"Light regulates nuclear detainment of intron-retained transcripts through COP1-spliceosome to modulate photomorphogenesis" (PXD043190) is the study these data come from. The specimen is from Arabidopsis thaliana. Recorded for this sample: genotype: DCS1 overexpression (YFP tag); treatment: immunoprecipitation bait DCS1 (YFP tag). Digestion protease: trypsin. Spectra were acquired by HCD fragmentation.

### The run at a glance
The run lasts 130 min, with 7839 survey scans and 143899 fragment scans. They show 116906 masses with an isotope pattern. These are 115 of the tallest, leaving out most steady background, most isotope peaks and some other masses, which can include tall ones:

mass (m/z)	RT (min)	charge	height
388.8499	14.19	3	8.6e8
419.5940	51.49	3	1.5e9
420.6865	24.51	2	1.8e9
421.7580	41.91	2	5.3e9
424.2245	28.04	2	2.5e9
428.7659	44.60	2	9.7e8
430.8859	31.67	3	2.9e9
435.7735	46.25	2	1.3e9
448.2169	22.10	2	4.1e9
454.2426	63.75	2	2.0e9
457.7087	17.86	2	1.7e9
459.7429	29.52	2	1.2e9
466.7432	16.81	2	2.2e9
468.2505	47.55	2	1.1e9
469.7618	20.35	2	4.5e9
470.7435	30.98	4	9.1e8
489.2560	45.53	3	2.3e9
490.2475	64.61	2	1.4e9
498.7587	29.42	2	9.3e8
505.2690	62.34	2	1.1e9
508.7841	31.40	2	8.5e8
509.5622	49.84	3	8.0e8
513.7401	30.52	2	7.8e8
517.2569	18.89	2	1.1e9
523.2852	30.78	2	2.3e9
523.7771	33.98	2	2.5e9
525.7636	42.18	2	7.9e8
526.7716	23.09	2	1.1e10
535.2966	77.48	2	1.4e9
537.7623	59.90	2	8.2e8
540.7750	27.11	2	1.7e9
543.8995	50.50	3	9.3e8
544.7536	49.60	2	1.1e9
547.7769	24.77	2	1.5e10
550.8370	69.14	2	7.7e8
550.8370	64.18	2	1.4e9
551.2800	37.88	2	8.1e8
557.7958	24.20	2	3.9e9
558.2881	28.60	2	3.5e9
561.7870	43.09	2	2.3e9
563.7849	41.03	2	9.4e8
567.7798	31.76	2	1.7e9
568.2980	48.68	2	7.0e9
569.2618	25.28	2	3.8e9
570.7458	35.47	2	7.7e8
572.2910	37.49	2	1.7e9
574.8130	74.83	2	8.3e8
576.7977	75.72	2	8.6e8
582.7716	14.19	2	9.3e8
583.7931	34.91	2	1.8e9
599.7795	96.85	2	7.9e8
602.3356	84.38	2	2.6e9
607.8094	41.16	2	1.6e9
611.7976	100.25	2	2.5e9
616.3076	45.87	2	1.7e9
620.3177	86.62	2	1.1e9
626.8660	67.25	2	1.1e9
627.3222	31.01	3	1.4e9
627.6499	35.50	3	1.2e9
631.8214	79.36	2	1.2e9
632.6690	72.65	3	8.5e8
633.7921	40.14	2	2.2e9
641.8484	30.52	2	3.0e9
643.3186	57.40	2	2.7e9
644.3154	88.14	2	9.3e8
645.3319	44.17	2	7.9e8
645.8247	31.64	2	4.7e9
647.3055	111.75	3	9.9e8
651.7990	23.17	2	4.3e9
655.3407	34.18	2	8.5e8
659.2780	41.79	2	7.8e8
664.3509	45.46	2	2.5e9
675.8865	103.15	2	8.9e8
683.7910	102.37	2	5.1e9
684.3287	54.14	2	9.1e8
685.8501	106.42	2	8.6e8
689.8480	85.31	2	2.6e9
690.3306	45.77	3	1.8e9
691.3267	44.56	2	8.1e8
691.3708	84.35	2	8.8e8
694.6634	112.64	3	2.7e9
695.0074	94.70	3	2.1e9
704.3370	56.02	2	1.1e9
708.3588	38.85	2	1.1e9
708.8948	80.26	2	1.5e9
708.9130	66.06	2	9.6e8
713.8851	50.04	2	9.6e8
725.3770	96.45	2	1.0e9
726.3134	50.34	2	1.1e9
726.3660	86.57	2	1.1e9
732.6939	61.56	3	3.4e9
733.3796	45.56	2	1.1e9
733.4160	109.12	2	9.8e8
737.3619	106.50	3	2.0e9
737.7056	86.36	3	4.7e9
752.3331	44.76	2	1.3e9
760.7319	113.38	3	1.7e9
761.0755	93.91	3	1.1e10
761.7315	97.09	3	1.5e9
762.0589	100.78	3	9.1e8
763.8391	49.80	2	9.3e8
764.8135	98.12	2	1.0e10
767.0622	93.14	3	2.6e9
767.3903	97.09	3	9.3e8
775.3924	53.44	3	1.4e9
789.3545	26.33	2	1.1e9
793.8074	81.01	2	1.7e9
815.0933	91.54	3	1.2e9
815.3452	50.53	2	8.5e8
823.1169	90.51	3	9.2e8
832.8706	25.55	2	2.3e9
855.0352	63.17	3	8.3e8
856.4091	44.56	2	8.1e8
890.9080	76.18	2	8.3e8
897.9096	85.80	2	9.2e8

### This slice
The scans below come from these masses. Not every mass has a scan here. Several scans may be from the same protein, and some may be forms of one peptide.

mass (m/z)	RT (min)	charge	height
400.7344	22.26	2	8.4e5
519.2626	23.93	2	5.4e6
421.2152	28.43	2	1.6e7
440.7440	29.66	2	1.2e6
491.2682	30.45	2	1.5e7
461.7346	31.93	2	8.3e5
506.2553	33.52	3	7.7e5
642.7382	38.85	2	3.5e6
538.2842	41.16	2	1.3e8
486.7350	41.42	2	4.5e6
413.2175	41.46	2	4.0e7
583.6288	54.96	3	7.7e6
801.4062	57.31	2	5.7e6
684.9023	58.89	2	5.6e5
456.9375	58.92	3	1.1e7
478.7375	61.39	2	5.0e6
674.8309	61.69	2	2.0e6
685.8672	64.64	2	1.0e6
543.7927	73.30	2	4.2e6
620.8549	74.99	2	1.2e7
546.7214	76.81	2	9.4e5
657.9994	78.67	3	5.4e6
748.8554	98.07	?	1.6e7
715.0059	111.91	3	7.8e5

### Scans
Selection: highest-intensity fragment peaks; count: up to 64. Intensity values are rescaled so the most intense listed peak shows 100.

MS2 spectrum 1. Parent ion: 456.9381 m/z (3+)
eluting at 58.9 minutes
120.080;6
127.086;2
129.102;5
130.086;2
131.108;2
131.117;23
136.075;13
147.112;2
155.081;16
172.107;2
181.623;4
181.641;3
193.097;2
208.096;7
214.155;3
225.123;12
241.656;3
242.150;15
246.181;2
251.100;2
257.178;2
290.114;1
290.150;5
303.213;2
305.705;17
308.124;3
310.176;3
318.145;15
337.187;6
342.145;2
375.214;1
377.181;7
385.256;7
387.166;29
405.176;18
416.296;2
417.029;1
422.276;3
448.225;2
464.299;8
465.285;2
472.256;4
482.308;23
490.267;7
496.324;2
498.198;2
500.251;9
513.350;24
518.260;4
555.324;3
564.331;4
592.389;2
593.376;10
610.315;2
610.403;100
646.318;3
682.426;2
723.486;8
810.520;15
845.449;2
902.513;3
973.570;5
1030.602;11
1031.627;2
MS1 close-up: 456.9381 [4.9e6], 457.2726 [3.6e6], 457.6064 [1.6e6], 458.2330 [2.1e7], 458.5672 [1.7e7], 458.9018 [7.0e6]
First choice: LQPGYSIPPLRK
Assignment confidence: confident, 99%
Lower-ranked matches: none in contention
Peak identities:
127.086: PG-CO internal
129.102: y(1)-H2O
130.086: y(1)-NH3
136.075: Y immonium
147.112: y(1)
155.081: PG internal
214.155: a(2)
225.123: b(2)-NH3
242.150: b(2)
251.100: YS internal
257.178: y(4)++
290.114: GYS-H2O internal
303.213: y(2)
305.705: y(5)++
308.124: GYS internal
318.145: PGY internal
405.176: PGYS internal
416.296: y(3)
464.299: PPLR internal
496.324: y(4)-NH3
513.350: y(4)
518.260: PGYSI internal
555.324: y(10)-H2O++
564.331: y(10)++
593.376: y(5)-NH3
610.403: y(5)
646.318: b(6)
723.486: y(6)
810.520: y(7)
1030.602: y(9)

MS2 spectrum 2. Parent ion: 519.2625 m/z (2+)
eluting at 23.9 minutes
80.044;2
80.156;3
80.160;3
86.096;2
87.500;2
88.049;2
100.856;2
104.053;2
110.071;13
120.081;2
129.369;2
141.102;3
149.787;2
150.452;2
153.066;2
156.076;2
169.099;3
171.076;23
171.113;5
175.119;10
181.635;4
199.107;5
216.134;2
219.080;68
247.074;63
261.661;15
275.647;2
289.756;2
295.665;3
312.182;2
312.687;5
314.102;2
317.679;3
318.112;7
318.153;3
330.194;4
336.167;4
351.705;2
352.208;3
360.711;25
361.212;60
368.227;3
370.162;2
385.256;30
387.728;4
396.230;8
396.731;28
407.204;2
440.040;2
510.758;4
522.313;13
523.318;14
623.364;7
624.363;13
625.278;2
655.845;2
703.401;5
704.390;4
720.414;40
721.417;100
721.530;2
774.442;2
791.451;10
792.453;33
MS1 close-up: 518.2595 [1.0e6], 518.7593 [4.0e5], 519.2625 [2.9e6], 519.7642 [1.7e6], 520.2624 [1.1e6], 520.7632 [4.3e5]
First choice: DMAPTHPIR
Assignment confidence: confident, 99%
Lower-ranked matches: none in contention
Peak identities:
86.096: L/I immonium
104.053: M immonium
110.071: H immonium
141.102: AP-CO internal
169.099: AP internal
171.113: PT-CO internal
175.119: y(1)
199.107: PT internal
219.080: a(2)
247.074: b(2)
261.661: y(4)++
312.182: y(5)++
318.112: b(3)
336.167: PTH internal
351.705: y(6)-H2O++
360.711: y(6)++
368.227: y(3)-NH3
385.256: y(3)
396.230: y(7)++
407.204: APTH internal
522.313: y(4)
623.364: y(5)
720.414: y(6)
791.451: y(7)

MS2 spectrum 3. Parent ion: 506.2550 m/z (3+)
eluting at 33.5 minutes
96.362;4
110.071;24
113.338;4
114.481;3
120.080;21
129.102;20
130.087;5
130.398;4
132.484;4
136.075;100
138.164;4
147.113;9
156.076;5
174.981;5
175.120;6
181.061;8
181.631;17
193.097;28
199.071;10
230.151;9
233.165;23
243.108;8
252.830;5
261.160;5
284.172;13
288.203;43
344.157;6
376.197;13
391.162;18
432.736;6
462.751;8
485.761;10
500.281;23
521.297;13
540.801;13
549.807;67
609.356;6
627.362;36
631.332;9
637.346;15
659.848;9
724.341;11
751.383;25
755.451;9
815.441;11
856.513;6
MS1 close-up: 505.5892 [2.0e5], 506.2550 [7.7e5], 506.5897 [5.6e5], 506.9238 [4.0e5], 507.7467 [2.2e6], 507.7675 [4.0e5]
First choice: (pyro)-QSGYGGQTKPVFHK
Assignment confidence: confident, 99%
Lower-ranked matches: none in contention
Peak identities:
110.071: H immonium
120.080: F immonium
129.102: y(1)-H2O
130.087: y(1)-NH3
136.075: Y immonium
147.113: y(1)
181.061: b(2)-H2O
199.071: b(2)
230.151: TK internal
243.108: GGQ internal
284.172: y(2)
344.157: GGQT internal
521.297: y(9)++
540.801: y(10)-H2O++
549.807: y(10)++
627.362: y(5)
631.332: y(11)++
659.848: y(12)++
755.451: y(6)

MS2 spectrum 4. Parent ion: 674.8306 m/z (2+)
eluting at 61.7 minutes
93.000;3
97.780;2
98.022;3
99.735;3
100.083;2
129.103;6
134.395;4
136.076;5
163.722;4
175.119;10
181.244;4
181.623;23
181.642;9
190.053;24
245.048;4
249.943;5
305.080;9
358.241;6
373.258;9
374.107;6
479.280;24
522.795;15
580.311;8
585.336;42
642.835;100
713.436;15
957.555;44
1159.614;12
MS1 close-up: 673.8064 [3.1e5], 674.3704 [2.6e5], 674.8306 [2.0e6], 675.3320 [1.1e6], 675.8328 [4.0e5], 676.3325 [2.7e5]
First choice: (ac)-M(ox)DSPFKPDVVR
Assignment confidence: confident, 99%
Lower-ranked matches: none in contention
Peak identities:
175.119: y(1)
190.053: b(1)
305.080: b(2)
373.258: y(3)
374.107: b(3)-H2O
479.280: y(8)++
522.795: y(9)++
580.311: y(10)++
585.336: y(5)
642.835: precursor-CH4SO++
713.436: y(6)
957.555: y(8)
1159.614: y(10)

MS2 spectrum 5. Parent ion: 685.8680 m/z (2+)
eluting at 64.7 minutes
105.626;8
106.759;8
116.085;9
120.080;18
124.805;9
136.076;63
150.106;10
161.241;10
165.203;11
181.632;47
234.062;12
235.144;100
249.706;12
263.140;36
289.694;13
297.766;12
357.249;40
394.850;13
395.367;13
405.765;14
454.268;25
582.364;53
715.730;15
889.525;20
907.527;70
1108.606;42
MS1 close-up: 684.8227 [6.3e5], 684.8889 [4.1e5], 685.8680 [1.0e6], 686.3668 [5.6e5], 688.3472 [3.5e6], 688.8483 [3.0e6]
First choice: YVSNPDLPQPLK
Assignment confidence: leaning, 80%
Lower-ranked matches: none in contention
Peak identities:
136.076: Y immonium
235.144: a(2)
263.140: b(2)
357.249: y(3)
454.268: y(8)++
582.364: y(5)
889.525: y(8)-H2O
907.527: y(8)
1108.606: y(10)

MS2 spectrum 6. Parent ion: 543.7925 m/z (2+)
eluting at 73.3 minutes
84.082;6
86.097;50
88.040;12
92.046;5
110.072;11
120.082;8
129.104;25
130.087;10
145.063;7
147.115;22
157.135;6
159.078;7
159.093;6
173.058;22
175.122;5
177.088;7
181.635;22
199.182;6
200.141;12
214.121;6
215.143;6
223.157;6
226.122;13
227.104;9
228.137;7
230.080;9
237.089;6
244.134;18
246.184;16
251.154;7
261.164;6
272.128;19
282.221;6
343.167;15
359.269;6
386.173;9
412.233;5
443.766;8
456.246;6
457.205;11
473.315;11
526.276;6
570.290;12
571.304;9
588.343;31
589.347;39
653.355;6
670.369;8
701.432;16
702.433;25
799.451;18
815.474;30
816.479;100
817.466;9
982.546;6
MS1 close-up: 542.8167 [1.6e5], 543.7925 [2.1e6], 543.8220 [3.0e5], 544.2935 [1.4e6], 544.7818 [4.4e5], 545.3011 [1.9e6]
First choice: DGVNIDNLVK
Assignment confidence: confident, 99%
Lower-ranked matches: none in contention
Peak identities:
84.082: K-NH3 immonium
86.097: L/I immonium
88.040: a(1)
129.104: y(1)-H2O
130.087: y(1)-NH3
145.063: a(2)
147.115: y(1)
173.058: b(2)
244.134: a(3)
246.184: y(2)
272.128: b(3)
343.167: NID internal
359.269: y(3)
386.173: b(4)
473.315: y(4)
588.343: y(5)
701.432: y(6)
815.474: y(7)

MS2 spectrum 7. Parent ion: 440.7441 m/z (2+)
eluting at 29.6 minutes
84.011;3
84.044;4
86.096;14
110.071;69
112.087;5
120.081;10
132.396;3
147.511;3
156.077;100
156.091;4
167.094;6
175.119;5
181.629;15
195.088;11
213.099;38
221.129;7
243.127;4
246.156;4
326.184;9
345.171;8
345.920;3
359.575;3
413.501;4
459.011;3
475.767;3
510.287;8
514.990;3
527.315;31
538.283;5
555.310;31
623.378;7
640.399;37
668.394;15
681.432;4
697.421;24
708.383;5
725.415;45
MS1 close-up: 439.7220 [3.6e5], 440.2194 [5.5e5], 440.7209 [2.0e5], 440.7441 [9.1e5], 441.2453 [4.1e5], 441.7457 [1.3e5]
First choice: RMGPILGH
Assignment confidence: fairly confident, 95%
Lower-ranked matches: none in contention
Peak identities:
86.096: L/I immonium
110.071: H immonium
112.087: R-NH3 immonium
156.077: y(1)
195.088: y(2)-H2O
213.099: y(2)
326.184: y(3)
345.171: b(3)
527.315: a(5)
538.283: b(5)-NH3
555.310: b(5)
640.399: a(6)
668.394: b(6)
697.421: a(7)
708.383: b(7)-NH3
725.415: b(7)

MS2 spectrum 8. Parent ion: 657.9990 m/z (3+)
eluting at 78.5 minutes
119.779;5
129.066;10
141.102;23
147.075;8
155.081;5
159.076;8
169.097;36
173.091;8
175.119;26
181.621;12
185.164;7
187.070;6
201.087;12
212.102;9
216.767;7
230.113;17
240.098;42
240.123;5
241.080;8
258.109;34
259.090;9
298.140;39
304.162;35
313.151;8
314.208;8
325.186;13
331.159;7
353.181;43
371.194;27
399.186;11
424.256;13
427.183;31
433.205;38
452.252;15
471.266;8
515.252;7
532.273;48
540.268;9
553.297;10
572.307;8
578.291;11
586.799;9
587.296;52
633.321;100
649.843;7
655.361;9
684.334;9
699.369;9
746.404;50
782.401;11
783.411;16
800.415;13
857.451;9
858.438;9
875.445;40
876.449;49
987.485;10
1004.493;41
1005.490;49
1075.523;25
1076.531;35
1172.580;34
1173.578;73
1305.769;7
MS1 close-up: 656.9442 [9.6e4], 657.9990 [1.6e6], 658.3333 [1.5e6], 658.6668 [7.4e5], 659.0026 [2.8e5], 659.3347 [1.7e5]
First choice: EQLVTGATPAEELTVEER
Assignment confidence: confident, 99%
Lower-ranked matches: none in contention
Peak identities:
129.066: GA internal
141.102: PA-CO internal
155.081: AT-H2O internal
159.076: TG internal
169.097: PA internal
173.091: AT internal
175.119: y(1)
201.087: AE internal
230.113: a(2)
240.098: b(2)-H2O
241.080: b(2)-NH3
258.109: b(2)
298.140: PAE internal
304.162: y(2)
314.208: LVT internal
331.159: TGAT internal
353.181: b(3)-H2O
371.194: b(3)
399.186: TPAE internal
427.183: PAEE internal
433.205: y(3)
452.252: b(4)-H2O
515.252: y(4)-NH3
532.273: y(4)
540.268: PAEEL internal
553.297: b(5)-H2O
586.799: y(10)++
633.321: y(5)
699.369: b(7)
746.404: y(6)
782.401: b(8)-H2O
800.415: b(8)
875.445: y(7)
1004.493: y(8)
1005.490: y(8) M+1
1075.523: y(9)
1172.580: y(10)

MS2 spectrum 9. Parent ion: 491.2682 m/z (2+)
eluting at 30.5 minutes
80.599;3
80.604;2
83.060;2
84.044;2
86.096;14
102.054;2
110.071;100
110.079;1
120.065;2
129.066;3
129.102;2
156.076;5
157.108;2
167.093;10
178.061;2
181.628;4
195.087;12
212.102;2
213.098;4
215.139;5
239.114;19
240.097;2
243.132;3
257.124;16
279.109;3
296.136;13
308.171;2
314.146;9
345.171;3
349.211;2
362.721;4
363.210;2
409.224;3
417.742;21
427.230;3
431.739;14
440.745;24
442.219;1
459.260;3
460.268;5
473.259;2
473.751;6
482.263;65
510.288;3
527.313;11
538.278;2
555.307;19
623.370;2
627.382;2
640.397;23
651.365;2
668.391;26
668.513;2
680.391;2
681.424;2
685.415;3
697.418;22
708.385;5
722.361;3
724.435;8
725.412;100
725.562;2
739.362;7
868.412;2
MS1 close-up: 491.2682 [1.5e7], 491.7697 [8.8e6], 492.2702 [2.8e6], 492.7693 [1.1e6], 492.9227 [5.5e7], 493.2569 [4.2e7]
Compared with scan 7, the neutral mass is about 101.05 Da heavier. Recurring here: scan 7's b(3), b(5), b(6) and b(7). Moved by the same mass: that scan's y(1) to 257.124 (y(2) here), y(2) to 314.146 (y(3) here), y(3) to 427.230 (y(4) here).
First choice: RMGPILGHT
Assignment confidence: confident, 99%
Lower-ranked matches: none in contention
Peak identities:
86.096: L/I immonium
102.054: y(1)-H2O
110.071: H immonium
120.065: y(1)
167.093: GH-CO internal
195.087: GH internal
239.114: y(2)-H2O
257.124: y(2)
296.136: y(3)-H2O
308.171: LGH internal
314.146: y(3)
345.171: b(3)
363.210: b(7)++
427.230: y(4)
431.739: b(8)++
442.219: b(4)
482.263: precursor-H2O++
527.313: a(5)
538.278: b(5)-NH3
555.307: b(5)
640.397: a(6)
651.365: b(6)-NH3
668.391: b(6)
697.418: a(7)
708.385: b(7)-NH3
725.412: b(7)

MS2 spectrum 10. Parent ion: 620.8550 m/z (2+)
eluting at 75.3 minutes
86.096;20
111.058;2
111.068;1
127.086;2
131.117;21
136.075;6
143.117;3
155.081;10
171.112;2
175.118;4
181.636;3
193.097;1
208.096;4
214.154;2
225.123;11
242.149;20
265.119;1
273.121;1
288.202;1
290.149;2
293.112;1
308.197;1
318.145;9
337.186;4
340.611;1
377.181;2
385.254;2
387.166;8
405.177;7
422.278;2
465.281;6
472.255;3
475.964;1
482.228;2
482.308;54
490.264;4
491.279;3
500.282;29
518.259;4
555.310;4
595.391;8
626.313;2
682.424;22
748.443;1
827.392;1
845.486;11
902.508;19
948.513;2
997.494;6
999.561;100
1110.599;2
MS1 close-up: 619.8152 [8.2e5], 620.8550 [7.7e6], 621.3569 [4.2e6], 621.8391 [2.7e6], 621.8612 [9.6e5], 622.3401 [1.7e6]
Relative to scan 1, this peptide measures about 128.10 Da lighter. The peaks in common include that scan's b(2). Shifted by that mass: that scan's y(2) to 175.118 (y(1) here), y(3) to 288.202 (y(2) here), y(4) to 385.254 (y(3) here), y(5) to 482.308 (y(4) here), y(6) to 595.391 (y(5) here).
First choice: LQPGYSIPPLR
Assignment confidence: confident, 99%
Lower-ranked matches: none in contention
Peak identities:
86.096: L/I immonium
127.086: PG-CO internal
136.075: Y immonium
155.081: PG internal
175.118: y(1)
214.154: a(2)
225.123: b(2)-NH3
242.149: b(2)
288.202: y(2)
308.197: IPP internal
318.145: PGY internal
385.254: y(3)
405.177: PGYS internal
465.281: y(4)-NH3
482.308: y(4)
491.279: y(9)-H2O++
500.282: y(9)++
518.259: PGYSI internal
555.310: y(10)-H2O++
595.391: y(5)
682.424: y(6)
845.486: y(7)
902.508: y(8)
999.561: y(9)
1110.599: y(10)-NH3

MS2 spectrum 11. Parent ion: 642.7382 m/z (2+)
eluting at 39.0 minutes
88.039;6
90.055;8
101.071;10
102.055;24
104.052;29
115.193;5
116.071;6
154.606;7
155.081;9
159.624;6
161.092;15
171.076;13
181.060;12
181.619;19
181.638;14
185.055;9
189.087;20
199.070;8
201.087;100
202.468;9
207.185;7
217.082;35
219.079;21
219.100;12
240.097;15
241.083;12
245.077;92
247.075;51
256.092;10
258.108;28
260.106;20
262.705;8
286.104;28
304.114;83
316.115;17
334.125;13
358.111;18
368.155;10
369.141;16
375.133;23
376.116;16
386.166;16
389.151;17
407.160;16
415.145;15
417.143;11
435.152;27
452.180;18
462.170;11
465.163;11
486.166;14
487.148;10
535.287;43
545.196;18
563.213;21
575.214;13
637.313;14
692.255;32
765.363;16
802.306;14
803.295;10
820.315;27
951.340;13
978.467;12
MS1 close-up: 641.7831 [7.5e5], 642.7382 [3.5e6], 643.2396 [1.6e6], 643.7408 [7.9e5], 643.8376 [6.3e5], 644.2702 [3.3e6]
First choice: TSDMQEQMDEA
Assignment confidence: confident, 99%
Lower-ranked matches: none in contention
Peak identities:
88.039: D immonium
90.055: y(1)
101.071: Q immonium
102.055: E immonium
104.052: M immonium
161.092: a(2)
171.076: b(2)-H2O
189.087: b(2)
201.087: y(2)-H2O
217.082: DE-CO internal
219.079: DM-CO internal
219.100: y(2)
240.097: QE-H2O internal
245.077: DE internal
247.075: DM internal
258.108: QE internal
260.106: MQ internal
286.104: b(3)-H2O
304.114: b(3)
316.115: y(3)-H2O
334.125: y(3)
368.155: QEQ-H2O internal
375.133: DMQ internal
376.116: MDE internal
386.166: QEQ internal
389.151: MQE internal
407.160: a(4)
417.143: b(4)-H2O
435.152: b(4)
465.163: y(4)
545.196: b(5)-H2O
563.213: b(5)
575.214: y(5)-H2O
692.255: b(6)
802.306: b(7)-H2O
803.295: b(7)-NH3
820.315: b(7)

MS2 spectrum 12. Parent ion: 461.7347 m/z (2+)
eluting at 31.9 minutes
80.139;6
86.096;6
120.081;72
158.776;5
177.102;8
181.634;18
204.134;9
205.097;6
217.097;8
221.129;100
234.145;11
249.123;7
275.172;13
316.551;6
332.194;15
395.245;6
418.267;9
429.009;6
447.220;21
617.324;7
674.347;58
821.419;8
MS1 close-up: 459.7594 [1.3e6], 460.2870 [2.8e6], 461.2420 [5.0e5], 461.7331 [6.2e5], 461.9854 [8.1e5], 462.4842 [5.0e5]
First choice: TFGGIDGAGK
Assignment confidence: confident, 99%
Lower-ranked matches: none in contention
Peak identities:
86.096: L/I immonium
120.081: F immonium
177.102: FG-CO internal
204.134: y(2)
205.097: FG internal
221.129: a(2)
249.123: b(2)
275.172: y(3)
332.194: y(4)
447.220: y(5)
617.324: y(7)
674.347: y(8)
821.419: y(9)

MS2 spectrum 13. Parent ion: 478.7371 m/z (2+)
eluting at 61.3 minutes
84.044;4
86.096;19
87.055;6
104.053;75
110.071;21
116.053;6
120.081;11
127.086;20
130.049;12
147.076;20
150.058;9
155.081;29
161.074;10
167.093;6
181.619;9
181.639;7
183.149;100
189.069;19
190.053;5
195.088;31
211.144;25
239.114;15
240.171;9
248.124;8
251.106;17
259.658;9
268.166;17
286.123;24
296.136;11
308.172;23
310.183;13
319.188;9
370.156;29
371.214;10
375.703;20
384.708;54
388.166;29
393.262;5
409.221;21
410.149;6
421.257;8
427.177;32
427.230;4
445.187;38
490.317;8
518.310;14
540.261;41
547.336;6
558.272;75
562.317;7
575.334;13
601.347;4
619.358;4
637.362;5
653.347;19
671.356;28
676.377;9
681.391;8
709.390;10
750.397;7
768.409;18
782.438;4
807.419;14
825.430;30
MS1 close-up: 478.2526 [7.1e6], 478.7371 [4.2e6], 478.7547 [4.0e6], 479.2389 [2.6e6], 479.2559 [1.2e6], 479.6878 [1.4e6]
First choice: MGPILGHTM
Assignment confidence: confident, 99%
Lower-ranked matches: none in contention
Peak identities:
86.096: L/I immonium
104.053: M immonium
110.071: H immonium
127.086: GP-CO internal
150.058: y(1)
155.081: GP internal
161.074: a(2)
167.093: GH-CO internal
183.149: PI-CO internal
189.069: b(2)
195.088: GH internal
211.144: PI internal
239.114: HT internal
251.106: y(2)
268.166: GPI internal
286.123: b(3)
296.136: GHT internal
308.172: LGH internal
370.156: y(3)-H2O
375.703: y(7)-H2O++
384.708: y(7)++
388.166: y(3)
409.221: LGHT internal
421.257: ILGH internal
427.177: y(4)-H2O
445.187: y(4)
518.310: PILGH internal
540.261: y(5)-H2O
558.272: y(5)
619.358: PILGHT internal
653.347: y(6)-H2O
671.356: y(6)
750.397: y(7)-H2O
768.409: y(7)
807.419: b(8)
825.430: y(8)

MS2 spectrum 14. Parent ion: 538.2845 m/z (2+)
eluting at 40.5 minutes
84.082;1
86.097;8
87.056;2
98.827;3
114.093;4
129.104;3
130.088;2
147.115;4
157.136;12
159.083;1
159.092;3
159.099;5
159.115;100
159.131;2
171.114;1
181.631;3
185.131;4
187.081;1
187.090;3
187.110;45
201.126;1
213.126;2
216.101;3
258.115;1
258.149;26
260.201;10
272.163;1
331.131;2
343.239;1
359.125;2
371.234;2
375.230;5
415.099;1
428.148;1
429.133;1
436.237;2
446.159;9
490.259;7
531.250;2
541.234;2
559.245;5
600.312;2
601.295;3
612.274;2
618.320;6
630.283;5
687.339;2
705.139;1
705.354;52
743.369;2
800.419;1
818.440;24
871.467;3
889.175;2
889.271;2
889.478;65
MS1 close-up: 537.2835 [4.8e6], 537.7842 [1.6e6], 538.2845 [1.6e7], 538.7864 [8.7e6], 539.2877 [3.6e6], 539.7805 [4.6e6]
First choice: VSAVNESEIK
Assignment confidence: tentative, 60%
Lower-ranked matches: none in contention
Peak identities:
84.082: K-NH3 immonium
86.097: L/I immonium
87.056: N immonium
129.104: y(1)-H2O
130.088: y(1)-NH3
147.115: y(1)
159.115: a(2)
171.114: AV internal
187.110: b(2)
258.149: b(3)
260.201: y(2)
331.131: NES internal
371.234: y(3)-H2O
436.237: y(8)-H2O++
600.312: b(6)
687.339: b(7)
800.419: y(7)-H2O
818.440: y(7)
871.467: y(8)-H2O
889.478: y(8)

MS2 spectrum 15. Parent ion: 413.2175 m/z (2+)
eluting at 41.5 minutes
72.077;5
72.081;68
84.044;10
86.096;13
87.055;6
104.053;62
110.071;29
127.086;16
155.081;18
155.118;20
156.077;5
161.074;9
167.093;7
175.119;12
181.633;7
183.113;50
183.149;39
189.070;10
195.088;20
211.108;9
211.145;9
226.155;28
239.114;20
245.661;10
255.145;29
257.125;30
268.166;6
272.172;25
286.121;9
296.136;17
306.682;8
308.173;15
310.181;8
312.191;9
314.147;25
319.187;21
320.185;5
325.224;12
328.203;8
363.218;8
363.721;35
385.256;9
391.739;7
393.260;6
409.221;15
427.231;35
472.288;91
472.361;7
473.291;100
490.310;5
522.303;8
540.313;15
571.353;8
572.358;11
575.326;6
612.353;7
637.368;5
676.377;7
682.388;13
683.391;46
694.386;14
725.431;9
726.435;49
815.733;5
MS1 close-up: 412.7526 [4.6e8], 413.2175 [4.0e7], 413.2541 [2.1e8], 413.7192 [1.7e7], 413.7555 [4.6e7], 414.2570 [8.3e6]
Against scan 13, this peptide measures about 131.04 Da lighter. Shared peaks include scan 13's b(2) and b(3). Moved by the same mass: that scan's y(3) to 257.125 (y(2) here), y(4) to 314.147 (y(3) here), y(5) to 427.231 (y(4) here), y(6) to 540.313 (y(5) here), y(7) to 637.368 (y(6) here).
First choice: MGPILGHT
Assignment confidence: confident, 99%
Lower-ranked matches: none in contention
Peak identities:
86.096: L/I immonium
104.053: M immonium
110.071: H immonium
161.074: a(2)
189.070: b(2)
239.114: y(2)-H2O
257.125: y(2)
268.166: GPI internal
286.121: b(3)
296.136: y(3)-H2O
308.173: LGH internal
310.181: y(6)-H2O++
314.147: y(3)
319.187: y(6)++
409.221: y(4)-H2O
427.231: y(4)
522.303: y(5)-H2O
540.313: y(5)
637.368: y(6)
676.377: y(7)-H2O
694.386: y(7)

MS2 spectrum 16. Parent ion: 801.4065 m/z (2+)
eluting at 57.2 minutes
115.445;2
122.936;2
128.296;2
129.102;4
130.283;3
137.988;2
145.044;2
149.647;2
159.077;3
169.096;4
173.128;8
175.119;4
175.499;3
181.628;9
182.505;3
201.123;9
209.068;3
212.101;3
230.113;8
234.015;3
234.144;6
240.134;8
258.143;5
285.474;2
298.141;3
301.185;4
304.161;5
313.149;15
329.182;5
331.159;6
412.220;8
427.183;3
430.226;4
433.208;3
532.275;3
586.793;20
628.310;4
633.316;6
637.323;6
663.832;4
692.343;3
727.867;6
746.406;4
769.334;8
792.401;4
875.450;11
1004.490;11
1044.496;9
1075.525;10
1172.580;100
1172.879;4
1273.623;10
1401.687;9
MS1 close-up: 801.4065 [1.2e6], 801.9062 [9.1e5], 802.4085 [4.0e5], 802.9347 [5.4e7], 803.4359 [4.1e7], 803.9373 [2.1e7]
Against scan 8, this peptide measures about 370.18 Da lighter. Recurring here: scan 8's y(4), y(5), y(6), y(7), y(8), y(9), y(10) and y(10)++.
First choice: VTGATPAEELTVEER
Assignment confidence: confident, 99%
Lower-ranked matches: none in contention
Peak identities:
159.077: TG internal
169.096: PA internal
173.128: a(2)
175.119: y(1)
201.123: b(2)
212.101: TGA-H2O internal
230.113: TGA internal
240.134: b(3)-H2O
258.143: b(3)
298.141: PAE internal
301.185: a(4)
304.161: y(2)
329.182: b(4)
331.159: TGAT internal
412.220: b(5)-H2O
427.183: PAEE internal
430.226: b(5)
433.208: y(3)
532.275: y(4)
586.793: y(10)++
628.310: y(11)-H2O++
633.316: y(5)
637.323: y(11)++
663.832: y(12)-H2O++
692.343: y(13)-H2O++
746.406: y(6)
792.401: precursor-H2O++
875.450: y(7)
1004.490: y(8)
1075.525: y(9)
1172.580: y(10)
1273.623: y(11)
1401.687: y(13)

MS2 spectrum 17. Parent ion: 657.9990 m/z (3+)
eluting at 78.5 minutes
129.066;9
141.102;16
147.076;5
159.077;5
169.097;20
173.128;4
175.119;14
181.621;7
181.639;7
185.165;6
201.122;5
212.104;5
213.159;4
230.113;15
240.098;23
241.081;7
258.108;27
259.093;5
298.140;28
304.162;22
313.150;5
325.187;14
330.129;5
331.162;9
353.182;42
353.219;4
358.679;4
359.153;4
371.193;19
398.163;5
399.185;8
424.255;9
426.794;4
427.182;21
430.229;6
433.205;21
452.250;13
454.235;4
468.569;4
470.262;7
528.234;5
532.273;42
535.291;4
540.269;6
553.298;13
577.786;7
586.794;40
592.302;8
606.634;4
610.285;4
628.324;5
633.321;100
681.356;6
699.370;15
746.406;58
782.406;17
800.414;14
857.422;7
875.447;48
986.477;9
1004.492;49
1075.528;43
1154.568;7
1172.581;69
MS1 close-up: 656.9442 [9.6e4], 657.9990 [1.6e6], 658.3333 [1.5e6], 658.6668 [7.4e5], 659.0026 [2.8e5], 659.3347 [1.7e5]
The same precursor as scan 8 and at about the same time. Shared peaks include that scan's y(4), y(5), y(6), y(7), y(8), y(9), y(10) and y(10)++.
First choice: EQLVTGATPAEELTVEER
Assignment confidence: confident, 99%
Lower-ranked matches: none in contention
Peak identities:
129.066: GA internal
141.102: PA-CO internal
159.077: TG internal
169.097: PA internal
173.128: VT-CO internal
175.119: y(1)
185.165: LV-CO internal
201.122: VT internal
213.159: LV internal
230.113: a(2)
240.098: b(2)-H2O
241.081: b(2)-NH3
258.108: b(2)
259.093: EE internal
298.140: PAE internal
304.162: y(2)
330.129: AEE internal
331.162: TGAT internal
353.182: b(3)-H2O
371.193: b(3)
399.185: TPAE internal
427.182: PAEE internal
433.205: y(3)
452.250: b(4)-H2O
470.262: b(4)
532.273: y(4)
540.269: PAEEL internal
553.298: b(5)-H2O
577.786: y(10)-H2O++
586.794: y(10)++
633.321: y(5)
681.356: b(7)-H2O
699.370: b(7)
746.406: y(6)
782.406: b(8)-H2O
800.414: b(8)
875.447: y(7)
986.477: y(8)-H2O
1004.492: y(8)
1075.528: y(9)
1154.568: y(10)-H2O
1172.581: y(10)

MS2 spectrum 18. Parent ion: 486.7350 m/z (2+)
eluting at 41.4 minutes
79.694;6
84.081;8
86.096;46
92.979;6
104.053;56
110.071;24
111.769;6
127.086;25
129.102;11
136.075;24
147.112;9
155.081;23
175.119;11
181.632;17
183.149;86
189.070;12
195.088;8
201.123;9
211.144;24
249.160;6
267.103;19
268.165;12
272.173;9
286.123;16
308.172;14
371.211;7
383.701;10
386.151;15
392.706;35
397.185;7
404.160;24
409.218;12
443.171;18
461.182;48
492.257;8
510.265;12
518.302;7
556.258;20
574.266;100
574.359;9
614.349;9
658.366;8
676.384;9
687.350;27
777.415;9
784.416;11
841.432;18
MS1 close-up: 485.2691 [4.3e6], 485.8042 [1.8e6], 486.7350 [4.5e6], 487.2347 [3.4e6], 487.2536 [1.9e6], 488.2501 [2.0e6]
Compared with scan 13, the neutral mass is about 16.00 Da heavier. The peaks in common include scan 13's b(2) and b(3). Shifted by that mass: scan 13's y(2) to 267.103, y(3) to 404.160, y(4) to 461.182, y(5) to 574.266, y(6) to 687.350.
First choice: MGPILGHTM(ox)
Assignment confidence: confident, 99%
Lower-ranked matches: none in contention
Peak identities:
86.096: L/I immonium
104.053: M immonium
110.071: H immonium
127.086: GP-CO internal
155.081: GP internal
183.149: PI-CO internal
189.070: b(2)
195.088: GH internal
211.144: PI internal
267.103: y(2)
268.165: GPI internal
286.123: b(3)
308.172: LGH internal
383.701: y(7)-H2O++
386.151: y(3)-H2O
392.706: y(7)++
397.185: y(4)-CH4SO
404.160: y(3)
409.218: LGHT internal
443.171: y(4)-H2O
461.182: y(4)
510.265: y(5)-CH4SO
556.258: y(5)-H2O
574.266: y(5)
687.350: y(6)
784.416: y(7)
841.432: y(8)

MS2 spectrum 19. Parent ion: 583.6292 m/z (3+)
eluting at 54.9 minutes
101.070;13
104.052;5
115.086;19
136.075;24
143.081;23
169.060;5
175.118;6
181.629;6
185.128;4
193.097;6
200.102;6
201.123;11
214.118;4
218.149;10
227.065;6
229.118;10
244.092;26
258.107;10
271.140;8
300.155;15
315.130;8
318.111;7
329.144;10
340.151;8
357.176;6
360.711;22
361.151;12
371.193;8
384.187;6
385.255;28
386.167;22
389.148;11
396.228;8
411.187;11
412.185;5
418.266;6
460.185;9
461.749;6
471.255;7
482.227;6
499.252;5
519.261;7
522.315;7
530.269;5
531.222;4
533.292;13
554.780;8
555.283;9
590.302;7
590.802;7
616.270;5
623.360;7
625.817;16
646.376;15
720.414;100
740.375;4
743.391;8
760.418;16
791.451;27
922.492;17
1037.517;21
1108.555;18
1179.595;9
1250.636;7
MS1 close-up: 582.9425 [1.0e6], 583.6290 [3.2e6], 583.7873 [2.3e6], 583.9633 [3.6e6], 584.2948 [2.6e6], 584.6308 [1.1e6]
Against scan 2, this peptide measures about 711.36 Da heavier. The peaks in common include scan 2's y(1), y(3), y(4), y(5), y(6), y(6)++, y(7) and y(7)++.
First choice: AAQDIAAADMAPTHPIR
Assignment confidence: confident, 99%
Lower-ranked matches: none in contention
Peak identities:
101.070: Q immonium
104.052: M immonium
115.086: a(2)
143.081: b(2)
175.118: y(1)
185.128: IA internal
200.102: AQ internal
201.123: DI-CO internal
214.118: AAA internal
229.118: DI internal
244.092: QD internal
258.107: AAD internal
271.140: b(3)
300.155: DIA internal
315.130: AQD internal
318.111: ADM internal
329.144: AAAD internal
357.176: QDI internal
360.711: y(6)++
371.193: DIAA internal
385.255: y(3)
386.167: b(4)
389.148: AADM internal
396.228: y(7)++
461.749: y(8)++
471.255: a(5)
482.227: b(5)-NH3
499.252: b(5)
519.261: y(9)++
522.315: y(4)
554.780: y(10)++
555.283: y(10)++ M+1
590.302: y(11)++
590.802: y(11)++ M+1
623.360: y(5)
625.817: y(12)++
720.414: y(6)
791.451: y(7)
922.492: y(8)
1037.517: y(9)
1108.555: y(10)
1179.595: y(11)
1250.636: y(12)

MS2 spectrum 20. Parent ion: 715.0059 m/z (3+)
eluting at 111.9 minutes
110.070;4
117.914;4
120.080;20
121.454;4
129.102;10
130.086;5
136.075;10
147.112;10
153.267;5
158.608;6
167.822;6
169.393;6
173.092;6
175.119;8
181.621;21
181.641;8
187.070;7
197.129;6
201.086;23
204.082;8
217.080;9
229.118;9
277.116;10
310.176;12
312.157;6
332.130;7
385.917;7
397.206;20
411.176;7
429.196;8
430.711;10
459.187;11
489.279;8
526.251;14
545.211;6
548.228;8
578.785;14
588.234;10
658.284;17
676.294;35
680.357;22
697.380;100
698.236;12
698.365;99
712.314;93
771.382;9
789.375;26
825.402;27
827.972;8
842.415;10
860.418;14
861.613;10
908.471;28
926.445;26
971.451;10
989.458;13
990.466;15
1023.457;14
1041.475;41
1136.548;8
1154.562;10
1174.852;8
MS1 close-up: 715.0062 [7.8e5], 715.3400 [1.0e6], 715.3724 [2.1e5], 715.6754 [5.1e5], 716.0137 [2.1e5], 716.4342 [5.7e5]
First choice: QAFEEAIAELDTLGEESYK
Assignment confidence: confident, 99%
Lower-ranked matches: none in contention
Peak identities:
120.080: F immonium
129.102: y(1)-H2O
130.086: y(1)-NH3
136.075: Y immonium
147.112: y(1)
173.092: EA-CO internal
187.070: GE internal
201.086: EA internal
217.080: DT internal
229.118: LD internal
277.116: FE internal
310.176: y(2)
397.206: y(3)
429.196: AELD internal
459.187: b(4)-NH3
526.251: y(4)
588.234: b(5)-NH3
658.284: b(6)-H2O
676.294: b(6)
712.314: y(6)
789.375: b(7)
825.402: y(7)
842.415: b(8)-H2O
860.418: b(8)
926.445: y(8)
971.451: b(9)-H2O
989.458: b(9)
990.466: b(9) M+1
1023.457: y(9)-H2O
1041.475: y(9)
1136.548: y(10)-H2O
1154.562: y(10)

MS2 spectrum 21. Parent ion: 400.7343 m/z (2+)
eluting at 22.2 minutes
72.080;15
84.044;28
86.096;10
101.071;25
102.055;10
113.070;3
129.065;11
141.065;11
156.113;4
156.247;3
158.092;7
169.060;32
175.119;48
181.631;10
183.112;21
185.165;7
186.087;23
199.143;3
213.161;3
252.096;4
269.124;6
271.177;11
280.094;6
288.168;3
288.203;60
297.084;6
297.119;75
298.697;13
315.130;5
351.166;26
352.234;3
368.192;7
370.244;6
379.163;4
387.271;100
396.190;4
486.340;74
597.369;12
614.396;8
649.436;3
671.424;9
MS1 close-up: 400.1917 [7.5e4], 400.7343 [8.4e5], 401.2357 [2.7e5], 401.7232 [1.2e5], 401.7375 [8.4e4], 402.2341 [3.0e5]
First choice: EGQVVIR
Assignment confidence: confident, 99%
Lower-ranked matches: none in contention
Peak identities:
72.080: V immonium
84.044: E-H2O immonium
86.096: L/I immonium
101.071: Q immonium
102.055: a(1)
158.092: y(1)-NH3
169.060: b(2)-H2O
175.119: y(1)
185.165: VI-CO internal
186.087: GQ internal
199.143: VV internal
213.161: VI internal
271.177: y(2)-NH3
288.203: y(2)
297.119: b(3)-H2O
315.130: b(3)
370.244: y(3)-NH3
387.271: y(3)
396.190: b(4)-H2O
486.340: y(4)
597.369: y(5)-NH3
614.396: y(5)
671.424: y(6)

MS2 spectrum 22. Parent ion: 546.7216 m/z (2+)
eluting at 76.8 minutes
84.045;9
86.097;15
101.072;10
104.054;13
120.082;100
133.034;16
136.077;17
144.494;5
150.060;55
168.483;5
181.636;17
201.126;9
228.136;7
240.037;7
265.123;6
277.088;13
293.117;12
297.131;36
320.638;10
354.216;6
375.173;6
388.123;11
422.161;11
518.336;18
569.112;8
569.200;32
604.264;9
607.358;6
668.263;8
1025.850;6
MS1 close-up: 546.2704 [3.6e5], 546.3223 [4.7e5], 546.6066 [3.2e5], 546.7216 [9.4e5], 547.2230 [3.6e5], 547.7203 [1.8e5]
First choice: YEEM(ox)VQFM
Assignment confidence: confident, 99%
Lower-ranked matches: none in contention
Peak identities:
84.045: E-H2O immonium
101.072: Q immonium
104.054: M immonium
120.082: F immonium
136.077: Y immonium
150.060: y(1)
228.136: VQ internal
265.123: a(2)
277.088: EM(ox) internal
293.117: b(2)
297.131: y(2)
375.173: M(ox)VQ internal
422.161: b(3)
569.200: b(4)
668.263: b(5)

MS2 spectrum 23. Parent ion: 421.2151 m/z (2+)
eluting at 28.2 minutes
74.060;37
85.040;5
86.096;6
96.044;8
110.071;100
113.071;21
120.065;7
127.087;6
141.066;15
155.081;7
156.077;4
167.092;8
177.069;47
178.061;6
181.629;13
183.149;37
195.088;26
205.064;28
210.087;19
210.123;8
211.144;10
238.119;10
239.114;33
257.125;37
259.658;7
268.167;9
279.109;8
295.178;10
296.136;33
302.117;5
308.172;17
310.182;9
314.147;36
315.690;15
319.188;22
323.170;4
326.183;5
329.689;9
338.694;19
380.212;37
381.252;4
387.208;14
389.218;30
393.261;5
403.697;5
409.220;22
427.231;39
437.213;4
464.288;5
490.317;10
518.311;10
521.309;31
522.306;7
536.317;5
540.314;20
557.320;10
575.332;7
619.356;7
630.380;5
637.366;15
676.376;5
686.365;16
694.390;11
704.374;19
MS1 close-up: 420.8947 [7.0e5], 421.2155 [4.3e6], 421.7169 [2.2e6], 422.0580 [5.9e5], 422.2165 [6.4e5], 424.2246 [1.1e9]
Relative to scan 15, this peptide measures about 16.00 Da heavier. Shared peaks include that scan's y(2), y(3), y(4), y(5), y(6), y(6)++ and y(7). Shifted by that mass: scan 15's b(2) to 205.064, b(3) to 302.117.
First choice: M(ox)GPILGHT
Assignment confidence: confident, 99%
Lower-ranked matches: none in contention
Peak identities:
74.060: T immonium
86.096: L/I immonium
110.071: H immonium
120.065: y(1)
127.087: GP-CO internal
141.066: b(2)-CH4SO
155.081: GP internal
167.092: GH-CO internal
177.069: a(2)
183.149: PI-CO internal
195.088: GH internal
205.064: b(2)
211.144: PI internal
238.119: b(3)-CH4SO
239.114: y(2)-H2O
257.125: y(2)
268.167: GPI internal
296.136: y(3)-H2O
302.117: b(3)
308.172: LGH internal
310.182: y(6)-H2O++
314.147: y(3)
319.188: y(6)++
338.694: y(7)-H2O++
381.252: GPIL internal
389.218: precursor-CH4SO++
409.220: y(4)-H2O
427.231: y(4)
464.288: b(5)-CH4SO
518.311: PILGH internal
521.309: b(6)-CH4SO
522.306: y(5)-H2O
540.314: y(5)
619.356: y(6)-H2O
637.366: y(6)
676.376: y(7)-H2O
694.390: y(7)

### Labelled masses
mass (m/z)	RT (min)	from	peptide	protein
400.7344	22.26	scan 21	EGQVVIR	ER membrane protein complex subunit 3 (Q9SU27)
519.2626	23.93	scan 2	DMAPTHPIR	GRF6
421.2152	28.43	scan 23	M(ox)GPILGHT	rpl23-A
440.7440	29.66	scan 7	RMGPILGH	rpl23-A
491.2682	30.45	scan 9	RMGPILGHT	rpl23-A
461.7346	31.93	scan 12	TFGGIDGAGK	DUF676 domain-containing protein (A0A384LQC8)
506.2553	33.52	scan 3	(pyro)-QSGYGGQTKPVFHK	RPL36AA
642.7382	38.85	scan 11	TSDMQEQMDEA	GRF6 (or a close relative)
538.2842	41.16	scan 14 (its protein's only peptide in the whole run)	VSAVNESEIK (uncertain)	UBP11, if the peptide is right (rests on one peptide)
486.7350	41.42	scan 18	MGPILGHTM(ox)	rpl23-A
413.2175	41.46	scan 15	MGPILGHT	rpl23-A
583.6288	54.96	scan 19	AAQDIAAADMAPTHPIR	GRF6
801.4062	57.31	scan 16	VTGATPAEELTVEER	GRF6
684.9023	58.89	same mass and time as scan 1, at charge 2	LQPGYSIPPLRK	rpl23-A
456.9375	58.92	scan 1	LQPGYSIPPLRK	rpl23-A
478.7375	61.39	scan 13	MGPILGHTM	rpl23-A
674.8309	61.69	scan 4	(ac)-M(ox)DSPFKPDVVR	At3g12800
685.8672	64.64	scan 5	YVSNPDLPQPLK (uncertain)	hypothetical protein (A0A178UDG0), if the peptide is right
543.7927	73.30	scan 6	DGVNIDNLVK	hypothetical protein (A0A178UDG0)
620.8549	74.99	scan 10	LQPGYSIPPLR	rpl23-A
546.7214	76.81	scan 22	YEEM(ox)VQFM	GRF6 (or a close relative)
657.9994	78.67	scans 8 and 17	EQLVTGATPAEELTVEER	GRF6
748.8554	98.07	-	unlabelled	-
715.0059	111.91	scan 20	QAFEEAIAELDTLGEESYK	GRF6 (or a close relative)

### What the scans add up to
- Scans 1, 7, 9, 10, 13, 15, 18 and 23: 6 peptides of Large ribosomal subunit protein uL23cz/uL23cy (rpl23-A, P61845). These scans cover residues 61-70 and 79-90 of its 93 residues.
- Scans 2, 8, 11, 16, 17, 19, 20 and 22: 7 peptides of 14-3-3-like protein G-BOX factor 14 lambda (GRF6, P48349). These scans cover residues 23-48, 160-176, 203-221 and 238-248 of its 248 residues. 3 of the peptides could also come from a close relative.